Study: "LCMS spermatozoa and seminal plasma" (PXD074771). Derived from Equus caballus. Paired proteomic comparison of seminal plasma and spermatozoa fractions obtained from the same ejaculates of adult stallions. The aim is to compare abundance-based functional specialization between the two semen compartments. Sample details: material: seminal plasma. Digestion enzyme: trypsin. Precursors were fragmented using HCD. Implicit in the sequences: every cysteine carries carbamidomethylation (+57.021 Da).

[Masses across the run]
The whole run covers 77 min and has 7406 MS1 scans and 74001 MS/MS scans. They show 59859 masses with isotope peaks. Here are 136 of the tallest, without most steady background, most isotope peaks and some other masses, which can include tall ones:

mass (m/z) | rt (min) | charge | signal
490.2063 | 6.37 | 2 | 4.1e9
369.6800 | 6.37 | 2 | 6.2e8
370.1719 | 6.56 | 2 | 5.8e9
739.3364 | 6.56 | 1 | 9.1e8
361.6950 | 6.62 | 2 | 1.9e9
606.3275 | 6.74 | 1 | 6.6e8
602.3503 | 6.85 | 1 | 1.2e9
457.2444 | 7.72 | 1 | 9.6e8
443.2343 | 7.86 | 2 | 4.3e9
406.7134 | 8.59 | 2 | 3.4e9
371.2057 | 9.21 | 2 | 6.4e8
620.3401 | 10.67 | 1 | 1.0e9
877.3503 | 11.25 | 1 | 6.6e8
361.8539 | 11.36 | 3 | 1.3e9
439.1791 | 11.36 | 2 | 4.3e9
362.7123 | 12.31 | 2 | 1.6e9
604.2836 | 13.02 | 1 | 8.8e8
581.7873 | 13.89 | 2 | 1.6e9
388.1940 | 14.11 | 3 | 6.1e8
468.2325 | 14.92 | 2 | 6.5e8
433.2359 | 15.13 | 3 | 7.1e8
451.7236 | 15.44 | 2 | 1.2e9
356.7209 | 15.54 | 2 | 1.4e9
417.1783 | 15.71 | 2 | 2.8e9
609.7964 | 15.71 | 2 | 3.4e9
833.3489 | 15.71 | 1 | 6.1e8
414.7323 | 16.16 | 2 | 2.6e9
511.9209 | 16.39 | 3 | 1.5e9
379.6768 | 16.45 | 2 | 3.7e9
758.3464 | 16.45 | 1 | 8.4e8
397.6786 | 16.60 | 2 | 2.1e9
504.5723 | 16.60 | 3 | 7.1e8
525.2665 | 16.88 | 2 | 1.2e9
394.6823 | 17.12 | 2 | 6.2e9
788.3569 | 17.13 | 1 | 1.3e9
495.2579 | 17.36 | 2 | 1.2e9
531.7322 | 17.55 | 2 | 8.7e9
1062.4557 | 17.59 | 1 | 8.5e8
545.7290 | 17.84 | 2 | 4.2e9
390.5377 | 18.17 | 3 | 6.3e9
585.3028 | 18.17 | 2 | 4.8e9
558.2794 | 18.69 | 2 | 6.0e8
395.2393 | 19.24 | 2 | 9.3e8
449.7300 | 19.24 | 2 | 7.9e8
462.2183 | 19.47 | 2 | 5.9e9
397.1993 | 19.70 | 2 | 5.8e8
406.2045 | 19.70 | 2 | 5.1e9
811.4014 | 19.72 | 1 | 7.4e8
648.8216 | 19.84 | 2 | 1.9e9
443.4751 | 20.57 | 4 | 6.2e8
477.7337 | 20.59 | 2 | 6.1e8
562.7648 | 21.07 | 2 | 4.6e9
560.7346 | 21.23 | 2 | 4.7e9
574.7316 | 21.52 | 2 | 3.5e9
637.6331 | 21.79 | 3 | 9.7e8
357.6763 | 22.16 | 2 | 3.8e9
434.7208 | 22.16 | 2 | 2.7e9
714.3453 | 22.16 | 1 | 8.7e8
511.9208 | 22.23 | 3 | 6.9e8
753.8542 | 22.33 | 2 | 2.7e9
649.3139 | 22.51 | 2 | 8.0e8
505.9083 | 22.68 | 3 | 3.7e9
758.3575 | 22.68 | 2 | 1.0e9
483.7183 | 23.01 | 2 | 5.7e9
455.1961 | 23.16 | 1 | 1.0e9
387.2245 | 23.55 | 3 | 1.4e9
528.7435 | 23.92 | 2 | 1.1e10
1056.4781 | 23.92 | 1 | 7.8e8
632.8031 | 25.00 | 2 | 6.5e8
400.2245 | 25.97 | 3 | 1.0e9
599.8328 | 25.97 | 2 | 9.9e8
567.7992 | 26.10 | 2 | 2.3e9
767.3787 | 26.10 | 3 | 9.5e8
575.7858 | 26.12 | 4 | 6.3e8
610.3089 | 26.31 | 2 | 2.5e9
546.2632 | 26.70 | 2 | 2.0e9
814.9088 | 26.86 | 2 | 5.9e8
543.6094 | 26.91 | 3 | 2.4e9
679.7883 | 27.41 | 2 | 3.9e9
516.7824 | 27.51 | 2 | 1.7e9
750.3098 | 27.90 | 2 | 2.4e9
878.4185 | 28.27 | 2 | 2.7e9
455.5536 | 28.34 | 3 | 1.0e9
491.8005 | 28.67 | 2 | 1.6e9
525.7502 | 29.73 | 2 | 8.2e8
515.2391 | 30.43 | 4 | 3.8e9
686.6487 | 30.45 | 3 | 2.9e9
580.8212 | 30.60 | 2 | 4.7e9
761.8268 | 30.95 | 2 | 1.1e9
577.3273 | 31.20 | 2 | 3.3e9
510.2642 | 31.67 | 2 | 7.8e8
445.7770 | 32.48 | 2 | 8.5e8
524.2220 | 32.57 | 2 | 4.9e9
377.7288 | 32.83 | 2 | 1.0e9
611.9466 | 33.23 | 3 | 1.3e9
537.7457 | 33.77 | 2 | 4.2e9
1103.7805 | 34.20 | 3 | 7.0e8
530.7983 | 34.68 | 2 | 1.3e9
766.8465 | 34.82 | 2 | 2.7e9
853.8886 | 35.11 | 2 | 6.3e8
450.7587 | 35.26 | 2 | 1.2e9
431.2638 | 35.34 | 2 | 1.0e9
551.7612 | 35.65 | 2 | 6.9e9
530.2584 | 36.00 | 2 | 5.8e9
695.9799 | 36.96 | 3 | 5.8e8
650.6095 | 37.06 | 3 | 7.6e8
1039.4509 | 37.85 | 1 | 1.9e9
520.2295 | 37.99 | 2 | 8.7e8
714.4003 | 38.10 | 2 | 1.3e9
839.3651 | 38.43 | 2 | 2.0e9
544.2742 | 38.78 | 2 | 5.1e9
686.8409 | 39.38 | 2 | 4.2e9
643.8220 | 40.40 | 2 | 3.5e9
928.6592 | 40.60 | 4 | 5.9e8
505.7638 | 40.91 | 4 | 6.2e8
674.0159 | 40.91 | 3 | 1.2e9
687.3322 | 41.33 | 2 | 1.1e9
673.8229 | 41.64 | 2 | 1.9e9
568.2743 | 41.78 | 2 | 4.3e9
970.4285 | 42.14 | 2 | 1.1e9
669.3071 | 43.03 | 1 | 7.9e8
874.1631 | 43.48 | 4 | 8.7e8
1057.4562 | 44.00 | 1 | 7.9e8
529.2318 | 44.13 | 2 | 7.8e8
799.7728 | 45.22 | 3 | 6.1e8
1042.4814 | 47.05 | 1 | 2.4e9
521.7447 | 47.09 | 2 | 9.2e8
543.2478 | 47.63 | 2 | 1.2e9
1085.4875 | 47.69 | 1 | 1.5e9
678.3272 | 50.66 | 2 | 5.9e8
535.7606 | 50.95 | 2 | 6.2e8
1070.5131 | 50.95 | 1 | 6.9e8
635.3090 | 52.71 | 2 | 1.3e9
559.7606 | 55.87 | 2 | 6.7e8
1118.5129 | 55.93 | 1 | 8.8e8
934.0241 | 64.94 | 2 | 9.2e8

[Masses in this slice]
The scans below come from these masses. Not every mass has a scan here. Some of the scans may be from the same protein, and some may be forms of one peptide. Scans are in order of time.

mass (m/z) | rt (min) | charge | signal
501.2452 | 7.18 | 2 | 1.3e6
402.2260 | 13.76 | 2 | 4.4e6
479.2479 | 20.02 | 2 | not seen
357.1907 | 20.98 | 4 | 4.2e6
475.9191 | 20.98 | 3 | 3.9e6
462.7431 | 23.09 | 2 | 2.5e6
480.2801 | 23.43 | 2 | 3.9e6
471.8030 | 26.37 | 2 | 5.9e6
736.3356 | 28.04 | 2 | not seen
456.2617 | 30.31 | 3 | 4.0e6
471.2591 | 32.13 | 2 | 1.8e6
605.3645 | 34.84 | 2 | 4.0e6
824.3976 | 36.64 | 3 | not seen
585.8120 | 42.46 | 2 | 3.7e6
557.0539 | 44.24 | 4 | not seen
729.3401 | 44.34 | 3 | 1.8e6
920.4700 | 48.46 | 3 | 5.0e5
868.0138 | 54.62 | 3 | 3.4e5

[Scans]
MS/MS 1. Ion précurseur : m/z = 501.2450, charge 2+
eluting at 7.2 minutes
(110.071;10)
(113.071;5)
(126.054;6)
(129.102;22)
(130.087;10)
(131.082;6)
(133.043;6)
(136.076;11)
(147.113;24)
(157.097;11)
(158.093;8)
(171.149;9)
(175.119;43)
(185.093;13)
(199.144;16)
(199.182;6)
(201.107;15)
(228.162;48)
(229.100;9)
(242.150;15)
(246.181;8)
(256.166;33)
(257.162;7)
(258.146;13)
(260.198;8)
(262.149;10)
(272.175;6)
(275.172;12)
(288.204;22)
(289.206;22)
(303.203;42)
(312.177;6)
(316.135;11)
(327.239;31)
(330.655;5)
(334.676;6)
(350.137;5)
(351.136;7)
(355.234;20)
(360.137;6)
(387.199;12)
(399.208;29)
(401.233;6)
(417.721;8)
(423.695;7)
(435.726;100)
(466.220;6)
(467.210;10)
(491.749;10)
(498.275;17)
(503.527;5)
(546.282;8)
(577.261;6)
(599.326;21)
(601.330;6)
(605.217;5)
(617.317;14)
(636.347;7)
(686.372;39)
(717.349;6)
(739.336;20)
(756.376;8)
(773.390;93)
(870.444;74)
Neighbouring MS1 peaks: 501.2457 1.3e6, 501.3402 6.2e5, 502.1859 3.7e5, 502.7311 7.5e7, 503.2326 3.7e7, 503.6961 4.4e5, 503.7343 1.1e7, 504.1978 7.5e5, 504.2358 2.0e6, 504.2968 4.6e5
Interpretation: MPSSTVSHR - 99%
Annotated peaks:
435.726	y8^2
773.390	y7
870.444	y8
175.119	y1
399.208	y3
599.326	y5
498.275	y4
201.107	a2
185.093	PS internal
387.199	y7^2
157.097	PS-CO internal
316.135	b3
110.071	imm. H
229.100	b2
158.093	y1-NH3
312.177	y2
334.676	y6-H2O^2

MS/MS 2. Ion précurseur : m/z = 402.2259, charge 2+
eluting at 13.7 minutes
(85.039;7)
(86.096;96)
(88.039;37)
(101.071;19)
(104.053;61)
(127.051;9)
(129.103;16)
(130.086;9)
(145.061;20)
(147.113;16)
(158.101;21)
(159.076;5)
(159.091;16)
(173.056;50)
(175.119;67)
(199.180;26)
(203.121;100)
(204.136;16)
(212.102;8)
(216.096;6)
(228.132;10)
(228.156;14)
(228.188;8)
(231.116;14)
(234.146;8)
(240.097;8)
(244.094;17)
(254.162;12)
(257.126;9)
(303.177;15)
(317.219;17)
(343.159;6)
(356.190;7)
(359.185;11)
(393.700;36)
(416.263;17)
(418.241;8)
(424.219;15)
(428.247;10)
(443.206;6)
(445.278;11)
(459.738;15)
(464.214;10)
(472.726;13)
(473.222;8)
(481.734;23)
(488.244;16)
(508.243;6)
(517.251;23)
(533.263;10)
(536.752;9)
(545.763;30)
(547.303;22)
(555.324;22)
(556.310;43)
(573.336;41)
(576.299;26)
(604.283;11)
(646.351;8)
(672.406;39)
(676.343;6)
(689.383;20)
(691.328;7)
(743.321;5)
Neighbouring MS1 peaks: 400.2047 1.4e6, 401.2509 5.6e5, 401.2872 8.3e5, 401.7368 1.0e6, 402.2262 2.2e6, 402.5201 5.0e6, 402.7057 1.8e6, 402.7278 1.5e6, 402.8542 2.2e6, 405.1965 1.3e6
Interpretation: MVQQLGK - 99%
Annotated peaks:
203.121	a2
86.096	imm. L/I
104.053	imm. M
556.310	y5-NH3
573.336	y5
672.406	y6
101.071	imm. Q
317.219	y3
147.113	y1
129.103	y1-H2O
204.136	y2
231.116	b2
445.278	y4
428.247	y4-NH3
130.086	y1-NH3
356.190	VQQ internal

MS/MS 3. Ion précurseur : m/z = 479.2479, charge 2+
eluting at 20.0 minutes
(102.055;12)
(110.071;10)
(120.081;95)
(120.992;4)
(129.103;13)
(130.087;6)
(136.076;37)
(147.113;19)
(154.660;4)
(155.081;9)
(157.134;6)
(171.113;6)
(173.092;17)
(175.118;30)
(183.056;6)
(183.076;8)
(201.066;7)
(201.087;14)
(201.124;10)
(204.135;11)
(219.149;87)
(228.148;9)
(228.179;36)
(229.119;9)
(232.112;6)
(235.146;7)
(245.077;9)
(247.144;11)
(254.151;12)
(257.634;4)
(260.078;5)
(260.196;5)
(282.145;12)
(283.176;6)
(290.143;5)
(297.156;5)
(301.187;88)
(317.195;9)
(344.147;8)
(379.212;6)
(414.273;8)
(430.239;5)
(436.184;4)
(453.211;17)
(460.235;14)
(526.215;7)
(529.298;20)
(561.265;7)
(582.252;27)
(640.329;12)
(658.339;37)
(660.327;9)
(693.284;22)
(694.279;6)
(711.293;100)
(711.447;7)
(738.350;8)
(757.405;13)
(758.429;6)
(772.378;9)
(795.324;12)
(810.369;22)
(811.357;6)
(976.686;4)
Interpretation: EAVEDLPGK - 99%
Annotated peaks:
301.187	y3
658.339	y6
529.298	y5
147.113	y1
173.092	a2
201.087	b2
129.103	y1-H2O
757.405	y7
640.329	y6-H2O
102.055	a1
282.145	b3-H2O
204.135	y2
414.273	y4
344.147	VED internal
183.076	b2-H2O
526.215	b5-H2O
379.212	y7^2
130.087	y1-NH3
283.176	y3-H2O

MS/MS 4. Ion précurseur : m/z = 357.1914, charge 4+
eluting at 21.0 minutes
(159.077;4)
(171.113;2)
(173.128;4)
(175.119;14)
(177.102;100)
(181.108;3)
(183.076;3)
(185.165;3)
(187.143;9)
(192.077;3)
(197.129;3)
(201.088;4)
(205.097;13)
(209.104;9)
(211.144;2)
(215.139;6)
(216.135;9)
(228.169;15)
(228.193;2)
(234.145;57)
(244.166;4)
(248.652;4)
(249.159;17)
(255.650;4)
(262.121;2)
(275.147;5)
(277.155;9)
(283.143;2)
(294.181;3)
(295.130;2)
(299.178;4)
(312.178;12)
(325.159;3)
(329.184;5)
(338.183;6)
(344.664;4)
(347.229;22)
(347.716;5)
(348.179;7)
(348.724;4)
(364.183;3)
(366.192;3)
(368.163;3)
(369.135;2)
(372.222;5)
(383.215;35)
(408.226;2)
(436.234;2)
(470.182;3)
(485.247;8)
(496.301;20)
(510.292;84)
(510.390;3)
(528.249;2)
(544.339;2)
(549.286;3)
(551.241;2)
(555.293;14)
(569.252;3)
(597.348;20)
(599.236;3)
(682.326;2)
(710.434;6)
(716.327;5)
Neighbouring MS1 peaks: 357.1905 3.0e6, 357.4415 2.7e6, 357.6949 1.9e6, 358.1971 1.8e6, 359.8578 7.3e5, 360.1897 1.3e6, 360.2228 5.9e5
Interpretation: FAHCTVLTIAHR - 99%
Annotated peaks:
383.215	y3
597.348	y5
496.301	y4
175.119	y1
312.178	y2
710.434	y6
716.327	b6
299.178	y5^2
248.652	y4^2
366.192	y3-NH3
599.236	b5-H2O
470.182	AHCT internal
369.135	AHC internal

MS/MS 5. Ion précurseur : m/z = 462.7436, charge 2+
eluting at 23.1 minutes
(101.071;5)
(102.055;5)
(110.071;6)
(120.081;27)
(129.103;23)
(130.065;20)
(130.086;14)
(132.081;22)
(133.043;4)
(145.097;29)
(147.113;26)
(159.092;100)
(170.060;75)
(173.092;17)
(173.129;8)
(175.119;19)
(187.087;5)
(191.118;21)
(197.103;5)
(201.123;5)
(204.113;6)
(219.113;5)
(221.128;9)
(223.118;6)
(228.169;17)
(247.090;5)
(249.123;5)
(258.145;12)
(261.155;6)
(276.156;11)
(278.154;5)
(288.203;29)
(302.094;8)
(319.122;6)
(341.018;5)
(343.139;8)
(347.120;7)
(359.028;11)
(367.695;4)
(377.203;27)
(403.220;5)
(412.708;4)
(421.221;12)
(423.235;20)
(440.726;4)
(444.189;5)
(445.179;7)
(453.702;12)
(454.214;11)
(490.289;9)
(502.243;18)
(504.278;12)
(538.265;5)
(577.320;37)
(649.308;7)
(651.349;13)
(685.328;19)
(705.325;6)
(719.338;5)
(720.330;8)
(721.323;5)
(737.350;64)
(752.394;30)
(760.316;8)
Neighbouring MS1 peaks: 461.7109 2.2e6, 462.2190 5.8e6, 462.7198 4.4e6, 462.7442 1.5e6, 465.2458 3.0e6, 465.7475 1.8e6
Interpretation: TATFTDIR - 99%
Annotated peaks:
752.394	y6
145.097	a2
288.203	y2
120.081	imm. F
175.119	y1
173.092	b2
651.349	y5
504.278	y4
367.695	y6-H2O^2
Probably co-isolated: WCSLTEK (2+), giving y1 147.113, y2 276.156, b2 347.120, y3 377.203, y4 490.289, y5 577.320, y6 737.350

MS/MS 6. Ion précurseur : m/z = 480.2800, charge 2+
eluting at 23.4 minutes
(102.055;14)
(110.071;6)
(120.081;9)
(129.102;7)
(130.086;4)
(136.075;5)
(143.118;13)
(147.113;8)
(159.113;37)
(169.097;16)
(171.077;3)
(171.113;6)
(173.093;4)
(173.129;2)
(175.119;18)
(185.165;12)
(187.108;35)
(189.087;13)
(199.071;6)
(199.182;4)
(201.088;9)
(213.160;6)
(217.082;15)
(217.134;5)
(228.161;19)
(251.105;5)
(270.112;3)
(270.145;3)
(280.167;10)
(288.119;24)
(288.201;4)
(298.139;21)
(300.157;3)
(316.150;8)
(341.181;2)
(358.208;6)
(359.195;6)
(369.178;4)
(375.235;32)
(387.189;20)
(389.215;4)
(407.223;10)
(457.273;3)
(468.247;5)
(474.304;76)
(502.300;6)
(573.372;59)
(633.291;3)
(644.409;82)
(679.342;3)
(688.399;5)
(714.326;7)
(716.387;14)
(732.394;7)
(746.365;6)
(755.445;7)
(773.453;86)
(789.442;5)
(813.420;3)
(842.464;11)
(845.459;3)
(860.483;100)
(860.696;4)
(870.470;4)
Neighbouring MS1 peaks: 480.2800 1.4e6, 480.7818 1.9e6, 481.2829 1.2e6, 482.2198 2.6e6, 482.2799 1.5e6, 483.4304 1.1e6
Interpretation: VSEAVVSIR - 99%
Annotated peaks:
860.483	y8
773.453	y7
644.409	y6
474.304	y4
573.372	y5
159.113	a2
187.108	b2
375.235	y3
288.119	SEA internal
298.139	b3-H2O
387.189	b4
175.119	y1
169.097	b2-H2O
217.082	SE internal
102.055	imm. E
189.087	SE-CO internal
201.088	EA internal
316.150	b3
755.445	y7-H2O
199.071	SE-H2O internal
358.208	y3-NH3
468.247	b5-H2O
369.178	b4-H2O
288.201	y2
173.093	EA-CO internal
457.273	y4-NH3
300.157	EAV internal
Probably co-isolated: GLTSVINQK (2+), giving y1 147.113, b2 171.113, b4 359.195, y3 389.215, y4 502.300, y6 688.399, y7 789.442

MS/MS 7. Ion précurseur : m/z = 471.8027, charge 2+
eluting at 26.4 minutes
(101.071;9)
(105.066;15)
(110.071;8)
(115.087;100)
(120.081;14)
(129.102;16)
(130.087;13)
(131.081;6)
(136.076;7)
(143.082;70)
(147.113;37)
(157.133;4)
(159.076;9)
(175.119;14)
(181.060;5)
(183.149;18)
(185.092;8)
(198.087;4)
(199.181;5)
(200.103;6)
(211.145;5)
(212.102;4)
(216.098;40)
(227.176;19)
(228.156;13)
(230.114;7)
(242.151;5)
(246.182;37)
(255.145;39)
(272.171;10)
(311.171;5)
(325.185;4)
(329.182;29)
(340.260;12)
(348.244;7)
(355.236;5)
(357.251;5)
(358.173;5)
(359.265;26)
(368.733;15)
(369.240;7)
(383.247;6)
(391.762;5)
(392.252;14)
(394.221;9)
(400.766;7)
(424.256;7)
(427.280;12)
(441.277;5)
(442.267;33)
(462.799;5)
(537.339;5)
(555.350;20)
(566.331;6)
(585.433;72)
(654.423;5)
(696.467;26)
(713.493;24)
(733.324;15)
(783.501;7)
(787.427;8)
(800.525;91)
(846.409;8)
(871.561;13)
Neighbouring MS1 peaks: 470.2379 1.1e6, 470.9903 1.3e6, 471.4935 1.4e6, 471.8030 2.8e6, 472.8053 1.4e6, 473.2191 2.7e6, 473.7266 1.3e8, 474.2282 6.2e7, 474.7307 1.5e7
Interpretation: AASQILIVK - 99%
Annotated peaks:
115.087	a2
800.525	y7
585.433	y5
143.082	b2
216.098	SQ internal
246.182	y2
147.113	y1
442.267	SQIL internal
329.182	SQI internal
696.467	y6-NH3
359.265	y3
713.493	y6
227.176	IL internal
129.102	y1-H2O
392.252	y7-NH3^2
130.087	y1-NH3
871.561	y8
427.280	y8-H2O^2
340.260	ILI internal
159.076	AS internal
101.071	imm. Q
400.766	y7^2
230.114	b3
783.501	y7-NH3
131.081	AS-CO internal
566.331	b6-H2O
358.173	b4
199.181	IL-CO internal
311.171	SQI-H2O internal
391.762	y7-H2O^2
242.151	QI internal
357.251	y6^2
462.799	precursor-H2O^2
355.236	QIL internal
212.102	b3-H2O
198.087	SQ-H2O internal

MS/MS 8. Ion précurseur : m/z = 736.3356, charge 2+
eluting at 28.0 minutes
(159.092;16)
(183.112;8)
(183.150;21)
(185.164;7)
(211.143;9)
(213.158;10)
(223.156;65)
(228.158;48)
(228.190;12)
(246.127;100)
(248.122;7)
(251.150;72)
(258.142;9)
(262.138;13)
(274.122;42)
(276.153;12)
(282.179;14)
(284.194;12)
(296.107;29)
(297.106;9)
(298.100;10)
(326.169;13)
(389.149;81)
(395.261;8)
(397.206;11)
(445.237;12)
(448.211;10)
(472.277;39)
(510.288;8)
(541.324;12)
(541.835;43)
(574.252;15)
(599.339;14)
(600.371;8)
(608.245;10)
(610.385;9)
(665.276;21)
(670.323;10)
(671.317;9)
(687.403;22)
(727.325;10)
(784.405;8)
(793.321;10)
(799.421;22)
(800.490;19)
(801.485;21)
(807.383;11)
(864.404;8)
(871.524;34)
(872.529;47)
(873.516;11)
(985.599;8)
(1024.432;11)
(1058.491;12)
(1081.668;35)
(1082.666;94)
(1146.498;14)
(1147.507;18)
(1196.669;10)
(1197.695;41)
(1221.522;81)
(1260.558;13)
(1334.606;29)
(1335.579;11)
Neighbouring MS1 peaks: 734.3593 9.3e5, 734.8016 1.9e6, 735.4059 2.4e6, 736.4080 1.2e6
Interpretation: HLGEELQGCWDK - 99%
Annotated peaks:
1221.522	y10
251.150	b2
223.156	a2
1334.606	y11
665.276	y5
1147.507	y9-H2O iso1
159.092	imm. W
1146.498	y9-H2O
262.138	y2
807.383	b7
1024.432	b9
448.211	y3
608.245	y4
793.321	y6
727.325	precursor-H2O^2
864.404	b8

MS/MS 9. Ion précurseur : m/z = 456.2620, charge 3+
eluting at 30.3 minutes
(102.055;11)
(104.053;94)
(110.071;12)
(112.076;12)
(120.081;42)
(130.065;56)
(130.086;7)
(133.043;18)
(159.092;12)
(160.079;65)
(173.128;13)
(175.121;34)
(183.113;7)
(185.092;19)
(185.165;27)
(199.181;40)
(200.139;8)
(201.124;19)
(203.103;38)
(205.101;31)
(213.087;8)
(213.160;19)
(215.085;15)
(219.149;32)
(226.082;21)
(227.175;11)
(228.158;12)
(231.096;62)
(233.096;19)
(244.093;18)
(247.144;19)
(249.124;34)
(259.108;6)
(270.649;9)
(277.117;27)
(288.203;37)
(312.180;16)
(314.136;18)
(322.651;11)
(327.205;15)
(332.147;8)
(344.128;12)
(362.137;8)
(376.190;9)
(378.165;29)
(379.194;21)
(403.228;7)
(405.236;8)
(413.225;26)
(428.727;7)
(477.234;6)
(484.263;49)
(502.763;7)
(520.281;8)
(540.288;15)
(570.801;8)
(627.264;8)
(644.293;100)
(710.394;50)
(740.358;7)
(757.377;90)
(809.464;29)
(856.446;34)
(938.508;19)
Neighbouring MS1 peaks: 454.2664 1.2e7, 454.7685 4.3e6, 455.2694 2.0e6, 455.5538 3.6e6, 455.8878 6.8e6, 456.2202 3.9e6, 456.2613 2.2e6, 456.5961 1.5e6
Interpretation: ILTTEVGLHDLR - 99%
Annotated peaks:
710.394	y6
199.181	a2
288.203	y2
175.121	y1
809.464	y7
938.508	y8
540.288	y4
110.071	imm. H
102.055	imm. E
227.175	b2
270.649	y4^2
520.281	y9^2
405.236	y7^2
570.801	y10^2
403.228	y3
Probably co-isolated: MTEFVLCATHR (3+), giving b2 233.096, y2 312.180, b3 362.137, y3 413.225, y4 484.263, y5 644.293, y6 757.377, y7 856.446

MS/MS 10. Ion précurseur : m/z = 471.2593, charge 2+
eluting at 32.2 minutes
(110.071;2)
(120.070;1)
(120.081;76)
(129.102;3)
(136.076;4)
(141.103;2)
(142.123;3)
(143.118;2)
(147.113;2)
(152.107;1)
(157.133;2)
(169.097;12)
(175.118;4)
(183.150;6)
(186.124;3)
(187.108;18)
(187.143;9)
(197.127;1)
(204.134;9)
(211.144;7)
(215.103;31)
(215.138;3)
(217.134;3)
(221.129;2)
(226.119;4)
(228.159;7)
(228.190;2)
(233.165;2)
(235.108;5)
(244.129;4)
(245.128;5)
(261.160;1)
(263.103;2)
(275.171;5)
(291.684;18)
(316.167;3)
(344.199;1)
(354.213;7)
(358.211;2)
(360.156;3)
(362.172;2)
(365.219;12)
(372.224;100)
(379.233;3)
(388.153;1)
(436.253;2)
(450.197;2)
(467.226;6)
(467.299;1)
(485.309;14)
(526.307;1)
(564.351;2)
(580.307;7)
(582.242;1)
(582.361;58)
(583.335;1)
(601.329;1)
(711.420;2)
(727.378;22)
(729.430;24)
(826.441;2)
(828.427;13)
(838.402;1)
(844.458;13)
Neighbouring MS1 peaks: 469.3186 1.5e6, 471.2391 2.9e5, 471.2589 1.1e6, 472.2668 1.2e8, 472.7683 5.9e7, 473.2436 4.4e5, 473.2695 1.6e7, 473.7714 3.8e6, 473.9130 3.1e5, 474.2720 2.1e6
Interpretation: ITFLYER - 98%
Annotated peaks:
120.081	imm. F
727.378	y5
828.427	y6
187.143	a2
580.307	y4
467.226	y3
175.118	y1
136.076	imm. Y
215.138	b2
450.197	y3-NH3
344.199	b3-H2O
197.127	b2-H2O

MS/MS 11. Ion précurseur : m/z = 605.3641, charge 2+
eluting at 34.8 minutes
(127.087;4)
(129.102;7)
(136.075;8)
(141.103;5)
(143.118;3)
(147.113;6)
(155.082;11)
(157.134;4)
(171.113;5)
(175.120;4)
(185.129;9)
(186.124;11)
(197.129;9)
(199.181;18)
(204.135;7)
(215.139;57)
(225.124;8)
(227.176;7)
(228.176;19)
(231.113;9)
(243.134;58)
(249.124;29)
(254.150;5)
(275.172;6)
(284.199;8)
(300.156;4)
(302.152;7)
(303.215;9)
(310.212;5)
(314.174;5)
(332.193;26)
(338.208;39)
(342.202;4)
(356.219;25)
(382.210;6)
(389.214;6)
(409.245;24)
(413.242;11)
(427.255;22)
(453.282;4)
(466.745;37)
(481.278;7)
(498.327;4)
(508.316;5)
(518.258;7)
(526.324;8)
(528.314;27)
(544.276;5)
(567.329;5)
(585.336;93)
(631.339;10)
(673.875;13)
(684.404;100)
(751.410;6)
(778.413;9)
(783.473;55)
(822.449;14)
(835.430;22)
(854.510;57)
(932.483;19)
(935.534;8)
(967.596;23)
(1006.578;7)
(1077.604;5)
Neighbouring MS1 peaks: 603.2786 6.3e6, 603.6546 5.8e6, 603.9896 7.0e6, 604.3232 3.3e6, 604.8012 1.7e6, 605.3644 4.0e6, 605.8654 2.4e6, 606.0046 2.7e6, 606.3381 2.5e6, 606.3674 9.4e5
Interpretation: ELLAVVGPVGAGK - 99%
Annotated peaks:
684.404	y8
585.336	y7
243.134	b2
854.510	y10
215.139	a2
783.473	y9
338.208	b3-H2O
528.314	y6
332.193	y4
356.219	b3
409.245	b4-H2O
967.596	y11
427.255	b4
199.181	LL-CO internal
186.124	y2-H2O
155.082	GP internal
185.129	LA internal
197.129	PV internal
526.324	b5
225.124	b2-H2O
284.199	LAV internal
129.102	y1-H2O
227.176	LL internal
204.135	y2
147.113	y1
275.172	y3
382.210	PVGAG internal
171.113	AV internal
254.150	VGP internal
508.316	b5-H2O
127.087	GP-CO internal
498.327	a5
157.134	LA-CO internal
143.118	AV-CO internal

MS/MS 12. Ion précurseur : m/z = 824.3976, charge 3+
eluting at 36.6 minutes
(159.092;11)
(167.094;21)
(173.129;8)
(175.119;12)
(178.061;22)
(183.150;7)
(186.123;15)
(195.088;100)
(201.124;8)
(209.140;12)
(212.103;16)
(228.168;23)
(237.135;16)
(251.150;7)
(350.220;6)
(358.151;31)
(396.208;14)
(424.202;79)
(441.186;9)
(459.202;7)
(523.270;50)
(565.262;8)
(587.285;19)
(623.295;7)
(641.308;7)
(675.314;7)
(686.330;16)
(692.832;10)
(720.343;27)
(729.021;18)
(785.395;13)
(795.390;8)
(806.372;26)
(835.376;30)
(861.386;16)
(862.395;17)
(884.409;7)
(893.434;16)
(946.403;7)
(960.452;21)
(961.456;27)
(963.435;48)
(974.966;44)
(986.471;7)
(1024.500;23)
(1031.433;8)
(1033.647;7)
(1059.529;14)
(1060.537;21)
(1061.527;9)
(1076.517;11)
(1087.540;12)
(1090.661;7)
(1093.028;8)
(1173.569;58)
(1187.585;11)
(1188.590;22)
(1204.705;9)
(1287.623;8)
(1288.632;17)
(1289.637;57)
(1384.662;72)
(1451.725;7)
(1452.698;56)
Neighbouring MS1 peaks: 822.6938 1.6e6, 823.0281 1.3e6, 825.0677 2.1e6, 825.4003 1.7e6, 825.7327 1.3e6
Interpretation: [Acetyl]-MLHVYSEGKPNPLQDANLCSR - 99%
Annotated peaks:
424.202	b3
1384.662	y12
1173.569	y10
523.270	b4
963.435	y8
974.966	y17^2
835.376	y7
720.343	y6
1024.500	y18^2
960.452	b17-NH3^2
587.285	y10^2
729.021	y19^3
212.103	PN internal
893.434	y16^2
686.330	b5
237.135	HV internal
186.123	GK internal
396.208	a3
785.395	y14^2
175.119	y1
209.140	HV-CO internal
1076.517	y9
692.832	y12^2
1093.028	y19^2
1287.623	y11
946.403	y8-NH3
884.409	b7-H2O
459.202	ANLC internal
641.308	b11-NH3^2
251.150	LH internal
350.220	LHV internal

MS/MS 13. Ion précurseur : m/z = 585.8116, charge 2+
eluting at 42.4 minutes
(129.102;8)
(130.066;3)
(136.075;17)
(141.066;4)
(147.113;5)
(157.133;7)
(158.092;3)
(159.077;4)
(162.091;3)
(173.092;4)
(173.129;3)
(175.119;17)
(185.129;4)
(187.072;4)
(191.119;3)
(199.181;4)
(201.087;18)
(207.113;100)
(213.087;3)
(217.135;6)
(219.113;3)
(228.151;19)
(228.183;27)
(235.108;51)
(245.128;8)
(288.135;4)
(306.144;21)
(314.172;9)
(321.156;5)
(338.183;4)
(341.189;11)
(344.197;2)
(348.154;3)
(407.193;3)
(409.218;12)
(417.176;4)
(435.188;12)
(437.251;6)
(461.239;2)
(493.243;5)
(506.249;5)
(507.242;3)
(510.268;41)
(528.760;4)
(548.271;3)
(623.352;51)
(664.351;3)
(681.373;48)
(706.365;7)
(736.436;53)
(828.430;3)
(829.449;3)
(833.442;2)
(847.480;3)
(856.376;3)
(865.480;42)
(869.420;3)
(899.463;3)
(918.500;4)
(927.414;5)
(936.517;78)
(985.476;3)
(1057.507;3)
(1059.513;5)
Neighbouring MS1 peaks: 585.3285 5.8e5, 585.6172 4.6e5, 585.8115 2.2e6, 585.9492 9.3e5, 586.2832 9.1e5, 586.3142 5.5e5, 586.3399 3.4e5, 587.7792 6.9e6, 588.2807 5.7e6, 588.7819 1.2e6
Interpretation: SFAELITSFR - 99%
Annotated peaks:
207.113	a2
936.517	y8
736.436	y6
235.108	b2
623.352	y5
865.480	y7
510.268	y4
306.144	b3
201.087	AE internal
175.119	y1
409.218	y3
435.188	b4
314.172	AEL internal
493.243	y4-NH3
173.092	AE-CO internal
417.176	b4-H2O
918.500	y8-H2O
288.135	b3-H2O
219.113	FA internal
191.119	FA-CO internal
548.271	b5
407.193	a4
348.154	FAE internal
158.092	y1-NH3
461.239	FAEL internal

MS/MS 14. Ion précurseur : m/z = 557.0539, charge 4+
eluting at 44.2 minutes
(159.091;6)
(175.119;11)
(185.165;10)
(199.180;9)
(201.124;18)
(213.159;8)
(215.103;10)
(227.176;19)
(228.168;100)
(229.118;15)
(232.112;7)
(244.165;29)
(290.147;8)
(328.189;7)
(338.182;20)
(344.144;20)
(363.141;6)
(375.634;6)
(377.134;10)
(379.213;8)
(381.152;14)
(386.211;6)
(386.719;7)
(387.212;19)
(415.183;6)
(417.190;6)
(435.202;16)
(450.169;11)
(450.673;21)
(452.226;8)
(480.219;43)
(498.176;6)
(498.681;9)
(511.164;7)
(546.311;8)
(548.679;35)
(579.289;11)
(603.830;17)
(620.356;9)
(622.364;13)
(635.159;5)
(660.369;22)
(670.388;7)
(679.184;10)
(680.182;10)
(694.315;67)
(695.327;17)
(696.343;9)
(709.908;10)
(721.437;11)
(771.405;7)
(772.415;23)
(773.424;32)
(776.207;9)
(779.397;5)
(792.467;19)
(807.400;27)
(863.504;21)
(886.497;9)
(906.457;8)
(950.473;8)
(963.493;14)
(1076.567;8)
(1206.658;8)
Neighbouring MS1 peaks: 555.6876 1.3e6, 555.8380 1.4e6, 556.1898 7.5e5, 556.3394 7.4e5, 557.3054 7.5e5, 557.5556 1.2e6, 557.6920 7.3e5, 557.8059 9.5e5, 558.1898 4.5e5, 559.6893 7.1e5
Interpretation: none found

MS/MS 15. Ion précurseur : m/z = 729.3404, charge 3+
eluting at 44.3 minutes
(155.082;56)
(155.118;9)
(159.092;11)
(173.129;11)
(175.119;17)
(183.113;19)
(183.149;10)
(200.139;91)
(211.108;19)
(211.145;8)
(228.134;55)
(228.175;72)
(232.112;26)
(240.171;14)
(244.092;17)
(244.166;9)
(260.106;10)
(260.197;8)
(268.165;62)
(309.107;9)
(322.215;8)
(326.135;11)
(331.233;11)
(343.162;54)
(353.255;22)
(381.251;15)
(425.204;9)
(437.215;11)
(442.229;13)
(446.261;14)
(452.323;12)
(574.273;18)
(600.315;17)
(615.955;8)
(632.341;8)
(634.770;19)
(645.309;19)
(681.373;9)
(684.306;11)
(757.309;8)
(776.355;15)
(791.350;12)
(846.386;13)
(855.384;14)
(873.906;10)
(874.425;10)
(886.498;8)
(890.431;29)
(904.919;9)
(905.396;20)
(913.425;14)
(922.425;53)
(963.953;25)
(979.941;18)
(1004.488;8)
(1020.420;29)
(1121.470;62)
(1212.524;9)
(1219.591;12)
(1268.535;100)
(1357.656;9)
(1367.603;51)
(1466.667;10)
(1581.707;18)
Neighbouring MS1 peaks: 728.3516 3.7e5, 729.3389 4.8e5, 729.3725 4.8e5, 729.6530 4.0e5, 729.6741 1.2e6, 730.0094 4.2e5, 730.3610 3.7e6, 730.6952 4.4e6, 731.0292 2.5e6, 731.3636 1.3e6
Interpretation: NLDPFNEHTDEELWDALK - 90%
Annotated peaks:
200.139	a2
228.134	b2
343.162	b3
922.425	y15^2
211.108	b2-NH3
1581.707	y13-H2O
979.941	y16^2
913.425	y15-H2O^2
446.261	y4
1219.591	y10
159.092	imm. W
331.233	y3
684.306	b6-NH3
326.135	b3-NH3
873.906	y14^2
260.197	y2
632.341	y5

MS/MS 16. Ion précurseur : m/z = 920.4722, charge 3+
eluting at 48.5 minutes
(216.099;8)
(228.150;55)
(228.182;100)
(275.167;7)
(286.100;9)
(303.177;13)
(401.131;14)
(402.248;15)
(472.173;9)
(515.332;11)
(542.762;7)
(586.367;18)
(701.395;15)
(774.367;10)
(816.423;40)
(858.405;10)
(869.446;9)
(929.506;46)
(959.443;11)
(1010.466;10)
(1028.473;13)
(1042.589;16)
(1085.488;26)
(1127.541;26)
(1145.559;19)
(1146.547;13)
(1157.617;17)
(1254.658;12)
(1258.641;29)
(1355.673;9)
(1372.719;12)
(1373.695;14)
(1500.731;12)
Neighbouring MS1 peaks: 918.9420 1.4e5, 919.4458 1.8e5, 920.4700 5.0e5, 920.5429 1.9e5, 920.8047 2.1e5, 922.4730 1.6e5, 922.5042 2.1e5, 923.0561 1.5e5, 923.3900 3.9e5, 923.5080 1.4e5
Interpretation: EDIYSHLTSVIQNTDILDDAIVQR selected as M+1 - 98%
Annotated peaks:
929.506	y8
816.423	y7
1258.641	b11
1127.541	b10-H2O
1145.559	b10
586.367	y5
1157.617	y10
1042.589	y9
701.395	y6
402.248	y3
1028.473	b9-H2O
303.177	y2
1500.731	b13
1372.719	y12
959.443	b8
515.332	y4
858.405	b7
1355.673	y12-NH3
216.099	NT internal

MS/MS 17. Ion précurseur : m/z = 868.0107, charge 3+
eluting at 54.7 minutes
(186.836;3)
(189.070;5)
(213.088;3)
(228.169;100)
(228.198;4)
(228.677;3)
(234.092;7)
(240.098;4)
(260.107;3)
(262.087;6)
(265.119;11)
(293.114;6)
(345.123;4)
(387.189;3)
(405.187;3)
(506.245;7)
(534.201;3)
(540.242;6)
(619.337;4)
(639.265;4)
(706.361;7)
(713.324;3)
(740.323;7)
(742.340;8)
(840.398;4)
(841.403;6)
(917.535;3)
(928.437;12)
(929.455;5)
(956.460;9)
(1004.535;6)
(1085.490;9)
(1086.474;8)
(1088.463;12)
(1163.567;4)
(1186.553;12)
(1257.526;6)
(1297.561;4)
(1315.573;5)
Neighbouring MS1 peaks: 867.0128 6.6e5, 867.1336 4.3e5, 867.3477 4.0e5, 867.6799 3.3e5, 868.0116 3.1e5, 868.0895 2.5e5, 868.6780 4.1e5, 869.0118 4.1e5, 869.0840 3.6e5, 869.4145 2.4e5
Interpretation: no confident match

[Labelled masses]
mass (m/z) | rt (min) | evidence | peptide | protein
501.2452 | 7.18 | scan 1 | MPSSTVSHR | MROH2B
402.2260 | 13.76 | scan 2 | MVQQLGK | ABCC4
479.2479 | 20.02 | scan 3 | EAVEDLPGK | ABCC4
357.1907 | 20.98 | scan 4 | FAHCTVLTIAHR | ABCC4
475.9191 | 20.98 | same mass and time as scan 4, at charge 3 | FAHCTVLTIAHR | ABCC4
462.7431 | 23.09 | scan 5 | TATFTDIR | ABCC4
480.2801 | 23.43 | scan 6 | VSEAVVSIR | ABCC4
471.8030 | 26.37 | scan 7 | AASQILIVK | ABCC4
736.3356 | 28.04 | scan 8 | HLGEELQGCWDK | ABCC4
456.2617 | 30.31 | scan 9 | ILTTEVGLHDLR | ABCC4
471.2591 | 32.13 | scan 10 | ITFLYER | MROH2B
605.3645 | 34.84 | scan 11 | ELLAVVGPVGAGK | ABCC4
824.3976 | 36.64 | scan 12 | [Acetyl]-MLHVYSEGKPNPLQDANLCSR | ABCC4
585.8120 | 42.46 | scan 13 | SFAELITSFR | ABCC4
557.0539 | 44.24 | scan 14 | not assigned | -
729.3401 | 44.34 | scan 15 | NLDPFNEHTDEELWDALK | ABCC4
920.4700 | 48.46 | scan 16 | EDIYSHLTSVIQNTDILDDAIVQR selected as M+1 | MROH2B
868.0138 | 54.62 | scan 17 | not assigned | -

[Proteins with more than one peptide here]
- Scans 1, 10 and 16: 3 peptides of Maestro heat like repeat family member 2B (MROH2B, F7AX38). These scans cover residues 27-50, 854-860 and 1174-1182 of its 1582 residues.
- Scans 2, 3, 4, 5, 6, 7, 8, 9, 11, 12, 13 and 15: 12 peptides of Multidrug resistance-associated protein 4 (ABCC4, A0A9L0R141). These scans cover residues 1-21, 55-66, 265-272, 294-303, 376-384, 440-452, 600-608, 1104-1115, 1135-1152, 1158-1166, 1224-1235 and 1273-1279 of its 1326 residues.